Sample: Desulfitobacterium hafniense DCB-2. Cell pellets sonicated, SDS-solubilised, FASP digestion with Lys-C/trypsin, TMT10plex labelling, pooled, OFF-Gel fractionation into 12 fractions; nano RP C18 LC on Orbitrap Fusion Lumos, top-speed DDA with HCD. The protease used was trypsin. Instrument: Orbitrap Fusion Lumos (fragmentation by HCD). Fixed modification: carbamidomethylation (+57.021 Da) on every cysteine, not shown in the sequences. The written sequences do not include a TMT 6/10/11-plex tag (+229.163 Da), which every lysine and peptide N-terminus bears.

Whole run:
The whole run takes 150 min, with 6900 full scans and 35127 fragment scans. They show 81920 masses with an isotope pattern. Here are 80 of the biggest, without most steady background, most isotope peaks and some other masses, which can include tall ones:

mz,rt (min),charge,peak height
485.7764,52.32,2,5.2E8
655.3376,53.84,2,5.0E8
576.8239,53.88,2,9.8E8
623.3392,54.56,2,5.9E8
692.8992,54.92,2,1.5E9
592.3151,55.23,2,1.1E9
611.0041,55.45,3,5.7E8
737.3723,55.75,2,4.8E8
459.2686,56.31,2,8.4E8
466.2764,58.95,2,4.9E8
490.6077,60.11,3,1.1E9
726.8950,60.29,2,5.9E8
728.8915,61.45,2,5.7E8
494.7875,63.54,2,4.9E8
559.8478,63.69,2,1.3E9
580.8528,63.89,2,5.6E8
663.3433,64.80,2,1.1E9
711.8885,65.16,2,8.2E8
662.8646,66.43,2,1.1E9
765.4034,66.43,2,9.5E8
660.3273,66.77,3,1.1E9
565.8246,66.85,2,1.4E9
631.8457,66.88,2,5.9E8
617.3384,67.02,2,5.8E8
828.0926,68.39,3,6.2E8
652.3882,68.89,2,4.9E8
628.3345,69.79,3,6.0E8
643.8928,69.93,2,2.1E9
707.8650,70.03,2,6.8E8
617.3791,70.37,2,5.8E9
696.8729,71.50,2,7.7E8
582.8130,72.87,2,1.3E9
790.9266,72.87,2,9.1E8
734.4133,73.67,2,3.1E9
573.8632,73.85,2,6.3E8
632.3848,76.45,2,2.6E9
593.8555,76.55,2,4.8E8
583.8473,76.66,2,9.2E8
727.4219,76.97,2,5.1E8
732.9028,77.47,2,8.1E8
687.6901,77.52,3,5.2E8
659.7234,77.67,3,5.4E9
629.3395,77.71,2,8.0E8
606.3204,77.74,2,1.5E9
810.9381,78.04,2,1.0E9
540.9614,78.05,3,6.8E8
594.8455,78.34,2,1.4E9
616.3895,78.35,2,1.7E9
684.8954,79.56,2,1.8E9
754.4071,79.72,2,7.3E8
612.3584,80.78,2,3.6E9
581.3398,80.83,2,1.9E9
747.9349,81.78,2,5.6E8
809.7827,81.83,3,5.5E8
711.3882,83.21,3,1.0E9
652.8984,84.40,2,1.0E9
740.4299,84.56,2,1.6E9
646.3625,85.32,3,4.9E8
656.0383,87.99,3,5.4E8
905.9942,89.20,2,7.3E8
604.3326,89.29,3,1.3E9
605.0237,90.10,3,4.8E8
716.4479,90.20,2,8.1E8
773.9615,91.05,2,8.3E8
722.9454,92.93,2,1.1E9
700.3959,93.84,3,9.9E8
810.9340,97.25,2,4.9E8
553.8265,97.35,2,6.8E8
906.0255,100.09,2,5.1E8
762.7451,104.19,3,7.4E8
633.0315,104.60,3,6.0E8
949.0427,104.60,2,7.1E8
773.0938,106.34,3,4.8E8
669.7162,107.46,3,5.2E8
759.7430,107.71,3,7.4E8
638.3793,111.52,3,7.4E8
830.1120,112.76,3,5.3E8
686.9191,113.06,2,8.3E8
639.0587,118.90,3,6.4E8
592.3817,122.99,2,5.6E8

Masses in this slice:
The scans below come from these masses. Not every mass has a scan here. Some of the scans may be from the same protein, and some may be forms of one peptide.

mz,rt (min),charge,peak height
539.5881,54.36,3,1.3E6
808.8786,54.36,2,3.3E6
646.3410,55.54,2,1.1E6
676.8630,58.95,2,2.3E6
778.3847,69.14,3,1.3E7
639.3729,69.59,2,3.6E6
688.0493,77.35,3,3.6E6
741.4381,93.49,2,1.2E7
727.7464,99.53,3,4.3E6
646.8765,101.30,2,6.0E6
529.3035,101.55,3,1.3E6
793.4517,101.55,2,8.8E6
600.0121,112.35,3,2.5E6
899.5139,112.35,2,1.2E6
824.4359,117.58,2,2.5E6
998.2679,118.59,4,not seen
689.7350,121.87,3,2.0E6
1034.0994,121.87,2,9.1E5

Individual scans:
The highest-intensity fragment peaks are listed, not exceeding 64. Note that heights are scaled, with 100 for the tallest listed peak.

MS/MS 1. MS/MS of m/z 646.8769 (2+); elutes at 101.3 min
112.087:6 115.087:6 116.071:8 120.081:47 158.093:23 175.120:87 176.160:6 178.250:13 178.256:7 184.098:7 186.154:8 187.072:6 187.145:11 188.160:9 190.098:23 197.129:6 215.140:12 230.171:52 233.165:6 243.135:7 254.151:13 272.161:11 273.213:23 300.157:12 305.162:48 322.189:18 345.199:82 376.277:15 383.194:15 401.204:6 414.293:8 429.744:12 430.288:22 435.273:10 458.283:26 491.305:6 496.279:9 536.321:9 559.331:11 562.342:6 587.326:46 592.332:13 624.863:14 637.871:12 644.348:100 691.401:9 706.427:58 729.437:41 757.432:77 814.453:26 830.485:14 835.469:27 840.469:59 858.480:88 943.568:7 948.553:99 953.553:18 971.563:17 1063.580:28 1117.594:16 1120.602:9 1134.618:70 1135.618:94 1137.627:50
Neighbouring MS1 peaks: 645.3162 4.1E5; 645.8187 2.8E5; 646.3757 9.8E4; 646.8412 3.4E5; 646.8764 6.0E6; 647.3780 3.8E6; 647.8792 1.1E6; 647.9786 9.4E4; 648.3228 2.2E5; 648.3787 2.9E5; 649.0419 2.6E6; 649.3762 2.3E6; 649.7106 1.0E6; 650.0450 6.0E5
Marked peaks: 644.348 is b4, 948.553 is y8, 858.480 is b6, 175.120 is y1, 345.199 is b1, 757.432 is b5, 840.469 is b6-H2O, 706.427 is y6, 230.171 is whole tag, 305.162 is y2-NH3, 120.081 is Imm-F, 587.326 is b3, 729.437 is a5, 835.469 is y7, 458.283 is b2, 158.093 is y1-NH3, 430.288 is a2, 953.553 is b7-H2O, 322.189 is y2, 971.563 is b7, 830.485 is a6, 254.151 is GLT-H2O internal, 300.157 is IEG internal, 637.871 is precursor-H2O^2+, 215.140 is LT internal, 559.331 is a3, 272.161 is GLT internal, 187.145 is LT-CO internal, 435.273 is y3, 536.321 is y4, 243.135 is IE internal, 943.568 is a7, 401.204 is EGLT internal, 112.087 is Imm-R-NH3, 187.072 is EG internal, 197.129 is LT-H2O internal
Match: DIEGLTIFR
ID confidence: 99%
From: Prevent-host-death family protein (Dhaf_1929, B8FR54)

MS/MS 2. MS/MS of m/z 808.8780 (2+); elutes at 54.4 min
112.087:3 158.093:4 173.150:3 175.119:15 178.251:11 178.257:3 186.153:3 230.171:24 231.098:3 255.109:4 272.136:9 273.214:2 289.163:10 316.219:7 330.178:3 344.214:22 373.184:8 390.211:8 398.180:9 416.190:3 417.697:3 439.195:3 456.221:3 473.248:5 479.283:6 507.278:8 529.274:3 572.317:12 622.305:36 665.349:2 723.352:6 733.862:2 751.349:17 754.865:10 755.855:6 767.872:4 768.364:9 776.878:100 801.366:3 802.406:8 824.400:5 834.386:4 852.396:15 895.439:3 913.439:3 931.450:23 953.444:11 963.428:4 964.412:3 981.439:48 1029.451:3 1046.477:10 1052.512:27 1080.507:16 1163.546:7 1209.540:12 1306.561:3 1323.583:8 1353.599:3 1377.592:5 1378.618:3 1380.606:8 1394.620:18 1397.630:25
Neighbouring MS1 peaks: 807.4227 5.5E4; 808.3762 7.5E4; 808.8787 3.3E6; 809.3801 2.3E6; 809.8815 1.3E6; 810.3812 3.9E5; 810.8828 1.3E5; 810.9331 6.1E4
Marked peaks: 776.878 is precursor-CH4SO^2+, 981.439 is b6, 622.305 is b3, 1052.512 is a7, 230.171 is whole tag, 931.450 is y8-CH4SO, 344.214 is b1, 751.349 is b4, 1080.507 is b7, 852.396 is b5, 175.119 is y1, 1209.540 is b8-H2O, 572.317 is y5-CH4SO, 953.444 is a6, 289.163 is y2, 1046.477 is y9-CH4SO, 272.136 is y2-NH3, 802.406 is y7-CH4SO, 507.278 is b2, 373.184 is y3-NH3, 390.211 is y3, 316.219 is a1, 1163.546 is b8-CH4SO, 479.283 is a2, 723.352 is a4, 473.248 is y4-CH4SO, 824.400 is a5, 834.386 is b5-H2O, 158.093 is y1-NH3, 963.428 is b6-H2O, 964.412 is b6-NH3, 112.087 is Imm-R-NH3
Match: NYDETEVM(ox)TNR
ID confidence: 99%
From: Sigma54 specific transcriptional regulator, Fis family (Dhaf_0306, B8G0V4)

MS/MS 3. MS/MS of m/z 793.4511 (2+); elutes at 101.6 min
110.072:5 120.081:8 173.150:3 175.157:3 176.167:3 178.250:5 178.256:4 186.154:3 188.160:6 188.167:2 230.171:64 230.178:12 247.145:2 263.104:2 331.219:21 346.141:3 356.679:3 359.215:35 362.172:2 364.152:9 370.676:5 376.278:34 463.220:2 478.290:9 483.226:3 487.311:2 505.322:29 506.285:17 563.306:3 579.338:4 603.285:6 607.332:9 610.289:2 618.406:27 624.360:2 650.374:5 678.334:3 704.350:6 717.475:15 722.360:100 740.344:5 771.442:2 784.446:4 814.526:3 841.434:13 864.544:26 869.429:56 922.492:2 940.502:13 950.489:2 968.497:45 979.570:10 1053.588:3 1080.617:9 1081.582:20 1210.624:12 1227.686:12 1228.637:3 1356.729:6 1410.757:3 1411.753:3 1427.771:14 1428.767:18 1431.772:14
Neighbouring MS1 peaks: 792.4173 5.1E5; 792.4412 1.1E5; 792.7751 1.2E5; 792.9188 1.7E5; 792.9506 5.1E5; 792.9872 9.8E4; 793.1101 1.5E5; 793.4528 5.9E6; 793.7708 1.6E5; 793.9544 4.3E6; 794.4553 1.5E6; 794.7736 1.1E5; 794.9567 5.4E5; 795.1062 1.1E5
Marked peaks: 722.360 is b4, 230.171 is whole tag, 869.429 is b5, 968.497 is b6, 359.215 is b1, 376.278 is y1, 505.322 is y2, 618.406 is y3, 864.544 is y5, 331.219 is a1, 1081.582 is b7, 506.285 is b2, 717.475 is y4, 940.502 is a6, 841.434 is a5, 1227.686 is y8, 1210.624 is b8, 979.570 is y6, 1080.617 is y7, 364.152 is FTD internal, 478.290 is a2, 607.332 is b3, 120.081 is Imm-F, 704.350 is b4-H2O, 579.338 is a3, 784.446 is precursor-H2O^2+, 346.141 is FTD-H2O internal, 1053.588 is a7, 362.172 is DFV internal, 247.145 is FV internal, 463.220 is TDFV internal, 950.489 is b6-H2O, 487.311 is y2-H2O, 263.104 is DF internal
Match: EFTDFVIEK
ID confidence: 99%
From: Abortive phage infection protein C-terminal domain-containing protein (Dhaf_2826, B8FXD1)

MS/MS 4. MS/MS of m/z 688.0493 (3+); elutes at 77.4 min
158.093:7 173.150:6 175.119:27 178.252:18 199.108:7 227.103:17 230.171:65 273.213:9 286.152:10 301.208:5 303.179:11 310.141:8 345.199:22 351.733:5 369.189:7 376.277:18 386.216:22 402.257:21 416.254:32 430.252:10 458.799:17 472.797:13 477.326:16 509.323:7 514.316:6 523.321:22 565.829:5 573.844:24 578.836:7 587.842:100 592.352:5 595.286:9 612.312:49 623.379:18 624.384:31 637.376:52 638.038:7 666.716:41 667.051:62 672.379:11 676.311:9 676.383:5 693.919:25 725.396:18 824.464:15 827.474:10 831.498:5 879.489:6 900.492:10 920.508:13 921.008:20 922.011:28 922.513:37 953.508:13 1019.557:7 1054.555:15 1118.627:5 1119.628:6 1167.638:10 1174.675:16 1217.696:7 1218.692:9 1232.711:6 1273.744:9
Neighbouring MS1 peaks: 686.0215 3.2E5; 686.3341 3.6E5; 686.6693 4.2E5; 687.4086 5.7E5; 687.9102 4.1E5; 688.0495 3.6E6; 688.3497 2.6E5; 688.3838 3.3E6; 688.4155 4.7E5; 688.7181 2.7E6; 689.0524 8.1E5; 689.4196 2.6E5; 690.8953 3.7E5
Marked peaks: 587.842 is b6^2+, 230.171 is whole tag, 667.051 is precursor-CH4SO^3+ 13C, 637.376 is b7^2+, 612.312 is y5-CH4SO, 666.716 is precursor-CH4SO^3+, 416.254 is b3^2+, 175.119 is y1, 693.919 is b8^2+, 386.216 is y3-CH4SO, 523.321 is b5^2+, 345.199 is b1, 725.396 is y6-CH4SO, 1174.675 is b6, 1054.555 is y9-CH4SO, 824.464 is y7-CH4SO, 953.508 is y8-CH4SO, 472.797 is b4^2+, 303.179 is y2, 286.152 is y2-NH3, 1167.638 is y10-CH4SO, 676.311 is y5, 1273.744 is b7, 578.836 is b6-H2O^2+, 158.093 is y1-NH3, 514.316 is b5-H2O^2+, 831.498 is b3, 351.733 is b2^2+
Match: DKELTEVLPEM(ox)QR
ID confidence: 99%
From: Sigma54 specific transcriptional regulator, Fis family (Dhaf_0306, B8G0V4)

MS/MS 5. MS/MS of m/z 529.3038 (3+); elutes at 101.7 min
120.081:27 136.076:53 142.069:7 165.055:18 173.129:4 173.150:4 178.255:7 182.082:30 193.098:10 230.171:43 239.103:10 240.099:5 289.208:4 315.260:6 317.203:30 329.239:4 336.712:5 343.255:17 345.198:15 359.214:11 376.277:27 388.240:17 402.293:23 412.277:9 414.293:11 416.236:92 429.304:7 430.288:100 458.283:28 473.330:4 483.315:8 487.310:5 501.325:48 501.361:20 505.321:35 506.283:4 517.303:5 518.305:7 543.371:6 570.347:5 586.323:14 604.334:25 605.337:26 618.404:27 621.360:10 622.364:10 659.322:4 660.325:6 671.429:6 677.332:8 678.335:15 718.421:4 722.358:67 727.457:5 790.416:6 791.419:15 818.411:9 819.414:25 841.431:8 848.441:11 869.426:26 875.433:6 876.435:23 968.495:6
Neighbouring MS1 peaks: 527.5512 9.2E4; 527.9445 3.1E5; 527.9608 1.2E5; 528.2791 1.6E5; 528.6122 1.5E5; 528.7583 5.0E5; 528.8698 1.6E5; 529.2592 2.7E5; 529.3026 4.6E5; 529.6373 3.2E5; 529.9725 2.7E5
The same neutral mass as scan 3, at another charge and at about the same time. Recurring here: scan 3's b1, b2, b4, b5, b6, y1, y2 and y3.
Marked peaks: 722.358 is b4, 230.171 is whole tag, 505.321 is y2, 618.404 is y3, 120.081 is Imm-F, 376.277 is y1, 605.337 is y8-H2O^2+, 869.426 is b5, 359.214 is b1, 841.431 is a5, 968.495 is b6, 487.310 is y2-H2O, 506.283 is b2
Match: EFTDFVIEK
ID confidence: 99%
From: Abortive phage infection protein C-terminal domain-containing protein (Dhaf_2826, B8FXD1)

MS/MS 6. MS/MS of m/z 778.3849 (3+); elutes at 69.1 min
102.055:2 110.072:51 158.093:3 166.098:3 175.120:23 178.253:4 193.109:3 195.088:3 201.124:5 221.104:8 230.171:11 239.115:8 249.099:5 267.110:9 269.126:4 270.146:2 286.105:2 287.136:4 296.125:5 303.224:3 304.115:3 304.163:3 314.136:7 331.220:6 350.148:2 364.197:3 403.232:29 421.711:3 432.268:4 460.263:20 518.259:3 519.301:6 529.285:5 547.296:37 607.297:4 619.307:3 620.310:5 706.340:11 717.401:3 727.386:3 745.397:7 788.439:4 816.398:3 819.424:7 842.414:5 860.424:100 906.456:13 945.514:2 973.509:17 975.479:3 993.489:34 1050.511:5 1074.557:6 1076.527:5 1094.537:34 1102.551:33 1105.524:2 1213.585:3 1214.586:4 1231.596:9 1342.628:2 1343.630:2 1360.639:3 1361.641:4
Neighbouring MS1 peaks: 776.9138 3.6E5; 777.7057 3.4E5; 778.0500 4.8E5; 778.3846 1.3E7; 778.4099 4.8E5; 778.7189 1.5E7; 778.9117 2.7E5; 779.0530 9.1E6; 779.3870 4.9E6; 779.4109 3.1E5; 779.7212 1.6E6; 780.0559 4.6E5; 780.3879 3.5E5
Marked peaks: 860.424 is b6, 110.072 is Imm-H, 547.296 is b3, 993.489 is y9, 1094.537 is y10, 1102.551 is b8, 403.232 is y3, 175.120 is y1, 460.263 is b2, 973.509 is b7, 906.456 is y8, 706.340 is y6, 230.171 is whole tag, 1231.596 is y11, 267.110 is EH internal, 239.115 is HT internal, 221.104 is HT-H2O internal, 745.397 is b5, 314.136 is ESP internal, 819.424 is y7, 1074.557 is a8, 519.301 is a3, 331.220 is b1, 296.125 is ESP-H2O internal, 1076.527 is y10-H2O, 249.099 is EH-H2O internal, 201.124 is SL internal, 842.414 is b6-H2O, 529.285 is b3-H2O, 620.310 is b9^2+, 432.268 is a2, 607.297 is y11-H2O^2+, 1361.641 is y12 13C, 1214.586 is y11-H2O 13C, 287.136 is y2-NH3, 1360.639 is y12, 158.093 is y1-NH3, 1213.585 is y11-H2O, 518.259 is y4, 727.386 is b5-H2O, 304.115 is STD internal, 304.163 is y2, 975.479 is y9-H2O, 619.307 is y5, 717.401 is a5, 303.224 is a1, 286.105 is STD-H2O internal, 1343.630 is y12-H2O 13C, 1342.628 is y12-H2O, 945.514 is a7, 102.055 is Imm-E
Match: TESPTDIEHTSSLSTDVER
ID confidence: 99%
From: Diacylglycerol kinase catalytic region (Dhaf_2392, B8FTI7)

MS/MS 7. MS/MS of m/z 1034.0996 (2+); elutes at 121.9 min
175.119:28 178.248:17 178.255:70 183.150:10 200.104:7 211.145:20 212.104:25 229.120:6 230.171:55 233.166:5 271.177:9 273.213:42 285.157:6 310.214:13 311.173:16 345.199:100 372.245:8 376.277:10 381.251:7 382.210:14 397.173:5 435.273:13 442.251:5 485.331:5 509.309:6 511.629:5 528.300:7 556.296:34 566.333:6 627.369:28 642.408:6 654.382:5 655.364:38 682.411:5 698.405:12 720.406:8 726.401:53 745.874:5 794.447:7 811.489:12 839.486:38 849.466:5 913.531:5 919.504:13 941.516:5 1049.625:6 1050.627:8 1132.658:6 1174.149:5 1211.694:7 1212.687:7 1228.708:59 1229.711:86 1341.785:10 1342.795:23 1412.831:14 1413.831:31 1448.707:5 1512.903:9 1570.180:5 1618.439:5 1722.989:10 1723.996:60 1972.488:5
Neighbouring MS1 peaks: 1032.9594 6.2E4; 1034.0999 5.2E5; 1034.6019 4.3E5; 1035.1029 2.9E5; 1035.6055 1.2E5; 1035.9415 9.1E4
Marked peaks: 345.199 is b1, 1229.711 is y11 13C, 1228.708 is y11, 230.171 is whole tag, 726.401 is b5, 655.364 is b4, 839.486 is b6, 556.296 is b3, 175.119 is y1, 627.369 is a4, 212.104 is PN internal, 211.145 is LP internal, 311.173 is PNV internal, 1412.831 is y13, 382.210 is PNVA internal, 919.504 is y8, 435.273 is y3, 310.214 is PLV internal, 698.405 is y13-NH3^2+, 811.489 is a6, 183.150 is LP-CO internal, 1722.989 is y16, 1341.785 is y12, 271.177 is y2-NH3, 720.406 is y6, 528.300 is a3, 200.104 is AQ internal, 1212.687 is y11-NH3 13C, 1211.694 is y11-NH3, 381.251 is VALP internal, 509.309 is PLVAQ internal, 566.333 is y10^2+, 229.120 is VE internal, 1049.625 is b8, 285.157 is NVA internal, 442.251 is b2
Match: DPNVALPLVAQGVEFLR
ID confidence: 99%
From: ATP:corrinoid adenosyltransferase BtuR/CobO/CobP (Dhaf_1307, B8G245)

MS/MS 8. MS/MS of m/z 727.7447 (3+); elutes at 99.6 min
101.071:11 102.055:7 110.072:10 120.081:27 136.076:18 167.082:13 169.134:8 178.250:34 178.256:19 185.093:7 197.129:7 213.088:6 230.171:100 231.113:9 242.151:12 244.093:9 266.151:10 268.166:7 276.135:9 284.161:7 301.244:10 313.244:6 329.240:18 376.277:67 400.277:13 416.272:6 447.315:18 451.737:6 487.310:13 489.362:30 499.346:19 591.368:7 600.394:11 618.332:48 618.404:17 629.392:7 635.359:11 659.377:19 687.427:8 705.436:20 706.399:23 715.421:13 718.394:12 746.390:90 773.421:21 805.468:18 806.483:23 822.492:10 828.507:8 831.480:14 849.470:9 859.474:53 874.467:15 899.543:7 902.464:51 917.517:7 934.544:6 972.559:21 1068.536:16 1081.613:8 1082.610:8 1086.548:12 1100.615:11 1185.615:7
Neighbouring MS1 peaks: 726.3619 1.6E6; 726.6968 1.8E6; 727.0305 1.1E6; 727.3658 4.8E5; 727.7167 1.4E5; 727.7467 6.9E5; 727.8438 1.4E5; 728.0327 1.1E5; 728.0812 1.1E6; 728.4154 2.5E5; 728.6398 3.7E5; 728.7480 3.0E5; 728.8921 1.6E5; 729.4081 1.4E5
Marked peaks: 230.171 is whole tag, 746.390 is b5, 376.277 is y1, 859.474 is b6, 618.332 is b4, 489.362 is y2, 120.081 is Imm-F, 806.483 is y5, 972.559 is b7, 705.436 is y4, 329.240 is b1, 618.404 is y3, 831.480 is a6, 242.151 is QI internal, 718.394 is a5, 101.071 is Imm-Q, 1100.615 is b8, 600.394 is y3-H2O, 301.244 is a1, 276.135 is QF internal, 244.093 is DQ internal, 687.427 is y4-H2O, 1082.610 is b8-H2O, 1081.613 is y7, 102.055 is Imm-E, 917.517 is y6-NH3, 416.272 is b2, 934.544 is y6
Match: VSSDQILQFQTSELK
ID confidence: 99%
From: Diacylglycerol kinase catalytic region (Dhaf_2392, B8FTI7)

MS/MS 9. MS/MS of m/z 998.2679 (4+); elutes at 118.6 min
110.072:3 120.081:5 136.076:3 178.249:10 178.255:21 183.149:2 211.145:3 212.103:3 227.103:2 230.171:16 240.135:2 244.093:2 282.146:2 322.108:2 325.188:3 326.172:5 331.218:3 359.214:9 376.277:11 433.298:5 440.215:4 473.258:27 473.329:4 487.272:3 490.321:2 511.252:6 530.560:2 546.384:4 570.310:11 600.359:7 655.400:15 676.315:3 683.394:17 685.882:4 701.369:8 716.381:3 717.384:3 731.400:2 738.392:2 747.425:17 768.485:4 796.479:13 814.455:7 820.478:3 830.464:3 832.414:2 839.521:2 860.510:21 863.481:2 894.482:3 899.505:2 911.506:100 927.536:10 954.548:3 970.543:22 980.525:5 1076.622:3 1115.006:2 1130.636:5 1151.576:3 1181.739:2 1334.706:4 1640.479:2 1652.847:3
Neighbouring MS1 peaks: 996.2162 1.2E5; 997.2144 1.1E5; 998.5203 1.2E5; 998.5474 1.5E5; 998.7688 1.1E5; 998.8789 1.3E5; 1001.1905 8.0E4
Marked peaks: none made
Match: unassigned

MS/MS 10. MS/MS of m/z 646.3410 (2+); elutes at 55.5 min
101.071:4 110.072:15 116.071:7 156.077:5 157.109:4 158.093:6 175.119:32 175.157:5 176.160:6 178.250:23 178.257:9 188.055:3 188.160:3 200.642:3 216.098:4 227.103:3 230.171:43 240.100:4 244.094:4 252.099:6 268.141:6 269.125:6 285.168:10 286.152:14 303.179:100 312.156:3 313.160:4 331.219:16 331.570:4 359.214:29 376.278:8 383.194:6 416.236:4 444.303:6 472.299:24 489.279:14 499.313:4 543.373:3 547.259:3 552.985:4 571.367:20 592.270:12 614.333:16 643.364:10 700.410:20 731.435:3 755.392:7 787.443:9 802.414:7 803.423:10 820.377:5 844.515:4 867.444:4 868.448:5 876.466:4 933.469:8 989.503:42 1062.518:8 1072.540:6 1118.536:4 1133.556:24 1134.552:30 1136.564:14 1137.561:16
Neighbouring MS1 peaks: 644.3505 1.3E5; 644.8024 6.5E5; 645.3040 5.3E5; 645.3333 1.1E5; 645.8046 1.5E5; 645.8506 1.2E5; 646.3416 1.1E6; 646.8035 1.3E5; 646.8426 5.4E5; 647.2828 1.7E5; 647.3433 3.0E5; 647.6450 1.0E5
Marked peaks: 303.179 is y2, 230.171 is whole tag, 989.503 is b7, 175.119 is y1, 359.214 is b1, 472.299 is b2, 571.367 is b3, 700.410 is b4, 331.219 is a1, 286.152 is y2-NH3, 592.270 is y5, 285.168 is y2-H2O, 787.443 is b5, 933.469 is y8, 158.093 is y1-NH3, 444.303 is a2, 820.377 is y7, 101.071 is Imm-Q, 244.094 is DQ internal, 157.109 is y1-H2O, 216.098 is DQ-CO internal, 543.373 is a3
Match: ELVESSDQR
ID confidence: 99%
From: Prevent-host-death family protein (Dhaf_1929, B8FR54)

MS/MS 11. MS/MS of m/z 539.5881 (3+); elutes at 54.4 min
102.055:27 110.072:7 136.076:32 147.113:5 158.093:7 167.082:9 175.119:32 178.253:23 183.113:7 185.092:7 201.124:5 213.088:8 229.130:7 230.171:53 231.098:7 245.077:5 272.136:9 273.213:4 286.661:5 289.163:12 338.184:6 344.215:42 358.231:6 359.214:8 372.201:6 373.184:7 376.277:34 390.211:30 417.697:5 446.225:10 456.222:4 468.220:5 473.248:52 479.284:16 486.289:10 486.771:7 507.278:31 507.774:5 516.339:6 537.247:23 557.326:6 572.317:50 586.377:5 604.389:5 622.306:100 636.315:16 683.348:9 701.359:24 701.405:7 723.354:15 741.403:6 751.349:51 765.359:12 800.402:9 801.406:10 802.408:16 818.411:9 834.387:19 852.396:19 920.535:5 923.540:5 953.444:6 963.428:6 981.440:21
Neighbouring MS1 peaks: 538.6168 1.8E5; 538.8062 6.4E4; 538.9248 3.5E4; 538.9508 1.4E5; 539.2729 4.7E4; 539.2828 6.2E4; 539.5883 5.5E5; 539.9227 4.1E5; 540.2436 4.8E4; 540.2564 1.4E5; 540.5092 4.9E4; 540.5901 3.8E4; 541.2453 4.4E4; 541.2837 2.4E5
Same neutral mass as scan 2, at another charge and at about the same time. The peaks in common include that scan's b2, b3, b4, b5, b6, y1, y2 and y3.
Marked peaks: 622.306 is b3, 230.171 is whole tag, 473.248 is y4-CH4SO, 751.349 is b4, 572.317 is y5-CH4SO, 344.215 is b1, 136.076 is Imm-Y, 175.119 is y1, 507.278 is b2, 390.211 is y3, 102.055 is Imm-E, 701.359 is y6-CH4SO, 537.247 is y4, 981.440 is b6, 852.396 is b5, 834.387 is b5-H2O, 636.315 is y5, 479.284 is a2, 802.408 is y7-CH4SO, 723.354 is a4, 289.163 is y2, 765.359 is y6, 272.136 is y2-NH3, 213.088 is ET-H2O internal, 158.093 is y1-NH3, 373.184 is y3-NH3, 231.098 is ET internal, 372.201 is y3-H2O, 953.444 is a6, 963.428 is b6-H2O, 245.077 is DE internal
Match: NYDETEVM(ox)TNR
ID confidence: 99%
From: Sigma54 specific transcriptional regulator, Fis family (Dhaf_0306, B8G0V4)

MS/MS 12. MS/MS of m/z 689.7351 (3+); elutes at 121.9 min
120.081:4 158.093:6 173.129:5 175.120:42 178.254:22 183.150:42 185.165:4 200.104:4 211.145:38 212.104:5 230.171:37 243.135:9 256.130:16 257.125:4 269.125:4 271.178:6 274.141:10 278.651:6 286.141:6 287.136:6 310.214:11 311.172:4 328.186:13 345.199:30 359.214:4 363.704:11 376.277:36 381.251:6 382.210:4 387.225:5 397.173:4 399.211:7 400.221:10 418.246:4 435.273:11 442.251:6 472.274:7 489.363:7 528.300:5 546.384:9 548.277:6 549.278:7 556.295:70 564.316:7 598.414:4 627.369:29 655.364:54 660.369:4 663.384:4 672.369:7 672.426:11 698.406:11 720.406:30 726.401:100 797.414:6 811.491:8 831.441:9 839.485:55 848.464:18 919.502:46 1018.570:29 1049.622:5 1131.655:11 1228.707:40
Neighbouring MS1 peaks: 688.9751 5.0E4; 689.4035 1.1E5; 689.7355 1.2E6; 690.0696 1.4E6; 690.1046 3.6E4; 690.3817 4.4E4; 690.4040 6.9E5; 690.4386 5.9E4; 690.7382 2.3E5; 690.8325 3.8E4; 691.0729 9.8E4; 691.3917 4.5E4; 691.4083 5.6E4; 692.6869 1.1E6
Same neutral mass as scan 7, in a different charge state and at about the same time. The peaks in common include scan 7's b5, b6, b8, y1, y3, y6, y8 and y11.
Marked peaks: 726.401 is b5, 556.295 is b3, 839.485 is b6, 655.364 is b4, 919.502 is y8, 183.150 is LP-CO internal, 175.120 is y1, 1228.707 is y11, 211.145 is LP internal, 230.171 is whole tag, 345.199 is b1, 720.406 is y6, 627.369 is a4, 1018.570 is y9, 848.464 is y7, 435.273 is y3, 698.406 is y13-NH3^2+, 1131.655 is y10, 310.214 is PLV internal, 831.441 is y7-NH3, 811.491 is a6, 564.316 is y4, 271.178 is y2-NH3, 381.251 is VALP internal, 158.093 is y1-NH3, 286.141 is GVE internal, 442.251 is b2, 212.104 is PN internal, 528.300 is a3, 1049.622 is b8, 257.125 is AQG internal, 120.081 is Imm-F, 200.104 is AQ internal, 311.172 is PNV internal, 663.384 is y5, 382.210 is PNVA internal, 418.246 is y3-NH3
Match: DPNVALPLVAQGVEFLR
ID confidence: 99%
From: ATP:corrinoid adenosyltransferase BtuR/CobO/CobP (Dhaf_1307, B8G245)

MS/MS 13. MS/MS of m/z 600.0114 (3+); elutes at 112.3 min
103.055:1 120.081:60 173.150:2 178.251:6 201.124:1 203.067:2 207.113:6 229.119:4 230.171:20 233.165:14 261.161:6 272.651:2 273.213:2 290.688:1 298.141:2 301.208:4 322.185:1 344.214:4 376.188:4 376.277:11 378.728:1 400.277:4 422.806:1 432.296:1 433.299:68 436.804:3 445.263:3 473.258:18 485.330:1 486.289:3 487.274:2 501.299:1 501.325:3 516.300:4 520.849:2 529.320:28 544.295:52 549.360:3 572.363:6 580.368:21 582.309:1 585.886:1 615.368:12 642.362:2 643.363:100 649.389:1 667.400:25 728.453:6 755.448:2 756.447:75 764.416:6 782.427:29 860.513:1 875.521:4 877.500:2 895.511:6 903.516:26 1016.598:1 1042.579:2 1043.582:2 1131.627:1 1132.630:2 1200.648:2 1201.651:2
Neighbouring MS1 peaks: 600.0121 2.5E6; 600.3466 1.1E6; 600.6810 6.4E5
Marked peaks: 643.363 is b4, 756.447 is b5, 433.299 is y2, 120.081 is Imm-F, 544.295 is b3, 782.427 is y5, 903.516 is b6, 667.400 is y4, 580.368 is y3, 230.171 is whole tag, 473.258 is b2, 233.165 is IF-CO internal, 615.368 is a4, 376.277 is y1, 261.161 is IF internal, 764.416 is y5-H2O, 895.511 is y6, 728.453 is a5, 376.188 is FID internal, 229.119 is ID internal, 344.214 is b1, 875.521 is a6, 516.300 is a3, 445.263 is a2, 877.500 is y6-H2O, 1201.651 is b9-H2O 13C, 1043.582 is y7 13C, 1042.579 is y7, 1200.648 is b9-H2O, 203.067 is DS internal, 1132.630 is b8 13C, 1016.598 is b7, 1131.627 is b8, 649.389 is y4-H2O, 201.124 is ID-CO internal, 290.688 is y3^2+
Match: NEAVIFIDSFGK
ID confidence: 99%
From: Sigma54 specific transcriptional regulator, Fis family (Dhaf_0306, B8G0V4)

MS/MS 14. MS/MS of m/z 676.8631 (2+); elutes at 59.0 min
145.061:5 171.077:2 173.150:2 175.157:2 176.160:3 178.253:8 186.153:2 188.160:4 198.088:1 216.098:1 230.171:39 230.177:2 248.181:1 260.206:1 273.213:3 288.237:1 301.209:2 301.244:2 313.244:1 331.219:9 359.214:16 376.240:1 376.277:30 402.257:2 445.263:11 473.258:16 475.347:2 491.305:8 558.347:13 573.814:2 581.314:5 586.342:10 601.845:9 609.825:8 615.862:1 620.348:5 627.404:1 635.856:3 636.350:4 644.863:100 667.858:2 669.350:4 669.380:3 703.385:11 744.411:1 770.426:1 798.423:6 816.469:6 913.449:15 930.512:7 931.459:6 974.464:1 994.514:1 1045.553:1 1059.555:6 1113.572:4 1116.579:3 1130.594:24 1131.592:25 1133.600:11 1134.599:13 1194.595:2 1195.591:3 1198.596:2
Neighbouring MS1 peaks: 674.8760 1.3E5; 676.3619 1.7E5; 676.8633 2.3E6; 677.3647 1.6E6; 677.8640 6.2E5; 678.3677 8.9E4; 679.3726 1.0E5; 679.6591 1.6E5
Marked peaks: 644.863 is precursor-CH4SO^2+, 230.171 is whole tag, 376.277 is y1, 359.214 is b1, 473.258 is b2, 913.449 is b6-CH4SO, 558.347 is a3, 445.263 is a2, 703.385 is y4-CH4SO, 586.342 is b3, 331.219 is a1, 491.305 is y2, 930.512 is y6-CH4SO, 816.469 is y5-CH4SO, 798.423 is b5-CH4SO, 620.348 is y3, 669.380 is b4-CH4SO, 667.858 is precursor-H2O^2+, 994.514 is y6
Match: ENLM(ox)EDK
ID confidence: 99%
From: Bacterioferritin (Dhaf_0056, B8FY20)

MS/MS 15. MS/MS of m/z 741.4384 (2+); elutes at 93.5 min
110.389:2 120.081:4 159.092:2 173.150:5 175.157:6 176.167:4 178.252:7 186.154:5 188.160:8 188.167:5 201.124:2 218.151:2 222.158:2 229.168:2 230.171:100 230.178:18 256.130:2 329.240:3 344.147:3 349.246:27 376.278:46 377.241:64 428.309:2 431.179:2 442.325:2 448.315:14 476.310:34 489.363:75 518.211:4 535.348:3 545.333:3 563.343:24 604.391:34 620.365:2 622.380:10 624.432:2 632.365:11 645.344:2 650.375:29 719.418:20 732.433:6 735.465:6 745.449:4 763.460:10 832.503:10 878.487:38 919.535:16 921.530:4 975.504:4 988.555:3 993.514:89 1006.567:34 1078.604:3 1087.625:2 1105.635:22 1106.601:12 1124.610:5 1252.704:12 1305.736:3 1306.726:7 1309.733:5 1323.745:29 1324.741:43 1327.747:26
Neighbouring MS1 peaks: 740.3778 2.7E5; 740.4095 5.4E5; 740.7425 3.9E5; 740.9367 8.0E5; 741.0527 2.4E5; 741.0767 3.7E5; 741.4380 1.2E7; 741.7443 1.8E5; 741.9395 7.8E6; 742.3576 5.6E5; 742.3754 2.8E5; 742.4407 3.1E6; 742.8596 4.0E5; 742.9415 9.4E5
Marked peaks: 230.171 is whole tag, 993.514 is b7, 489.363 is y2, 377.241 is b1, 376.278 is y1, 878.487 is b6, 604.391 is y3, 1006.567 is y7, 476.310 is b2, 650.375 is b4, 349.246 is a1, 563.343 is b3, 1105.635 is y8, 719.418 is y4, 919.535 is y6, 448.315 is a2, 1106.601 is b8, 632.365 is b4-H2O, 763.460 is b5, 832.503 is y5, 622.380 is a4, 735.465 is a5, 732.433 is precursor-H2O^2+, 975.504 is b7-H2O, 745.449 is b5-H2O, 120.081 is Imm-F, 535.348 is a3, 988.555 is y7-H2O, 1078.604 is a8, 344.147 is IDD internal, 545.333 is b3-H2O, 431.179 is SIDD internal, 201.124 is SI internal, 1087.625 is y8-H2O
Match: FVSSIDDIK
ID confidence: 99%
From: Abortive phage infection protein C-terminal domain-containing protein (Dhaf_2826, B8FXD1)

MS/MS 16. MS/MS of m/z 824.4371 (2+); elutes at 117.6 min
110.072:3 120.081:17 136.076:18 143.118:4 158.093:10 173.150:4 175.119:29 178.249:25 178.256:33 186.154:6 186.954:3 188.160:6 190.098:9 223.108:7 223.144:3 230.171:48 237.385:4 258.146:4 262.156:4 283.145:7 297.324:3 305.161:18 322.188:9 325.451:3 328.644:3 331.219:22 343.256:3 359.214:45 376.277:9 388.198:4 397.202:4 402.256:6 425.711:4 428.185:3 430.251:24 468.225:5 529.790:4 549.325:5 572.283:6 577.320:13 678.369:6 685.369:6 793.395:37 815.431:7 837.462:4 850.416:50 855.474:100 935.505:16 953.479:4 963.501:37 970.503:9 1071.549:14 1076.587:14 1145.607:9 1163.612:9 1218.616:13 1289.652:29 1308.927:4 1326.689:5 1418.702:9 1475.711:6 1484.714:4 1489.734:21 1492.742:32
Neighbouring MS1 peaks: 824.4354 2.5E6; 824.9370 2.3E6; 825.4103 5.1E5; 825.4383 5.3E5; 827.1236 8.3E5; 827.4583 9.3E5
Marked peaks: 855.474 is y7, 850.416 is b6, 230.171 is whole tag, 359.214 is b1, 793.395 is b5, 963.501 is b7, 175.119 is y1, 1289.652 is y11, 430.251 is b2, 331.219 is a1, 136.076 is Imm-Y, 305.161 is y2-NH3, 120.081 is Imm-F, 935.505 is a7, 1071.549 is y9, 1076.587 is b8, 1218.616 is y10, 577.320 is b3, 158.093 is y1-NH3, 1145.607 is b9-H2O, 1163.612 is b9, 322.188 is y2, 970.503 is y8, 815.431 is precursor-H2O^2+, 678.369 is b4, 402.256 is a2, 685.369 is y5, 572.283 is y4, 468.225 is y3-NH3, 1326.689 is b10, 549.325 is a3, 837.462 is y7-H2O, 953.479 is y8-NH3
Match: EAFTDGLLSYFR
ID confidence: 99%
From: Sigma54 specific transcriptional regulator, Fis family (Dhaf_0306, B8G0V4)

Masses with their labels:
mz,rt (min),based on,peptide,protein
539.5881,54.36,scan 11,NYDETEVM(ox)TNR,"Sigma54 specific transcriptional regulator, Fis family (B8G0V4)"
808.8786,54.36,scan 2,NYDETEVM(ox)TNR,"Sigma54 specific transcriptional regulator, Fis family (B8G0V4)"
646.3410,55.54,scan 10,ELVESSDQR,Prevent-host-death family protein (B8FR54)
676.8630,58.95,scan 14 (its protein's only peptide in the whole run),ENLM(ox)EDK,Bacterioferritin (B8FY20) (rests on one peptide)
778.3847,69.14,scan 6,TESPTDIEHTSSLSTDVER,Diacylglycerol kinase catalytic region (B8FTI7)
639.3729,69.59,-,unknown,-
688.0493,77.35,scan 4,DKELTEVLPEM(ox)QR,"Sigma54 specific transcriptional regulator, Fis family (B8G0V4)"
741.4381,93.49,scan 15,FVSSIDDIK,Abortive phage infection protein C-terminal domain-containing protein (B8FXD1)
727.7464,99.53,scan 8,VSSDQILQFQTSELK,Diacylglycerol kinase catalytic region (B8FTI7)
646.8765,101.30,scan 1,DIEGLTIFR,Prevent-host-death family protein (B8FR54)
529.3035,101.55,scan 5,EFTDFVIEK,Abortive phage infection protein C-terminal domain-containing protein (B8FXD1)
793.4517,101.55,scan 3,EFTDFVIEK,Abortive phage infection protein C-terminal domain-containing protein (B8FXD1)
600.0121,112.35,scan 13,NEAVIFIDSFGK,"Sigma54 specific transcriptional regulator, Fis family (B8G0V4)"
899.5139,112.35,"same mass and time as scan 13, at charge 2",NEAVIFIDSFGK,"Sigma54 specific transcriptional regulator, Fis family (B8G0V4)"
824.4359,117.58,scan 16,EAFTDGLLSYFR,"Sigma54 specific transcriptional regulator, Fis family (B8G0V4)"
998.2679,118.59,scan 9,unknown,-
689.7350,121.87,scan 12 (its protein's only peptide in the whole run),DPNVALPLVAQGVEFLR,ATP:corrinoid adenosyltransferase BtuR/CobO/CobP (B8G245) (rests on one peptide)
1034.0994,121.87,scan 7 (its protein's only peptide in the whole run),DPNVALPLVAQGVEFLR,ATP:corrinoid adenosyltransferase BtuR/CobO/CobP (B8G245) (rests on one peptide)

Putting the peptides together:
- Scans 1 and 10: 2 peptides of Prevent-host-death family protein (Dhaf_1929, B8FR54). These scans cover residues 67-75 and 212-220 of its 251 residues.
- Scans 2, 4, 11, 13 and 16: 4 peptides of Sigma54 specific transcriptional regulator, Fis family (Dhaf_0306, B8G0V4). These scans cover residues 4-14, 186-197, 231-242 and 263-275 of its 657 residues.
- Scans 3, 5 and 15: 2 peptides of Abortive phage infection protein C-terminal domain-containing protein (Dhaf_2826, B8FXD1). These scans cover residues 76-84 and 569-577 of its 659 residues.
- Scans 6 and 8: 2 peptides of Diacylglycerol kinase catalytic region (Dhaf_2392, B8FTI7). These scans cover residues 42-60 and 246-260 of its 293 residues.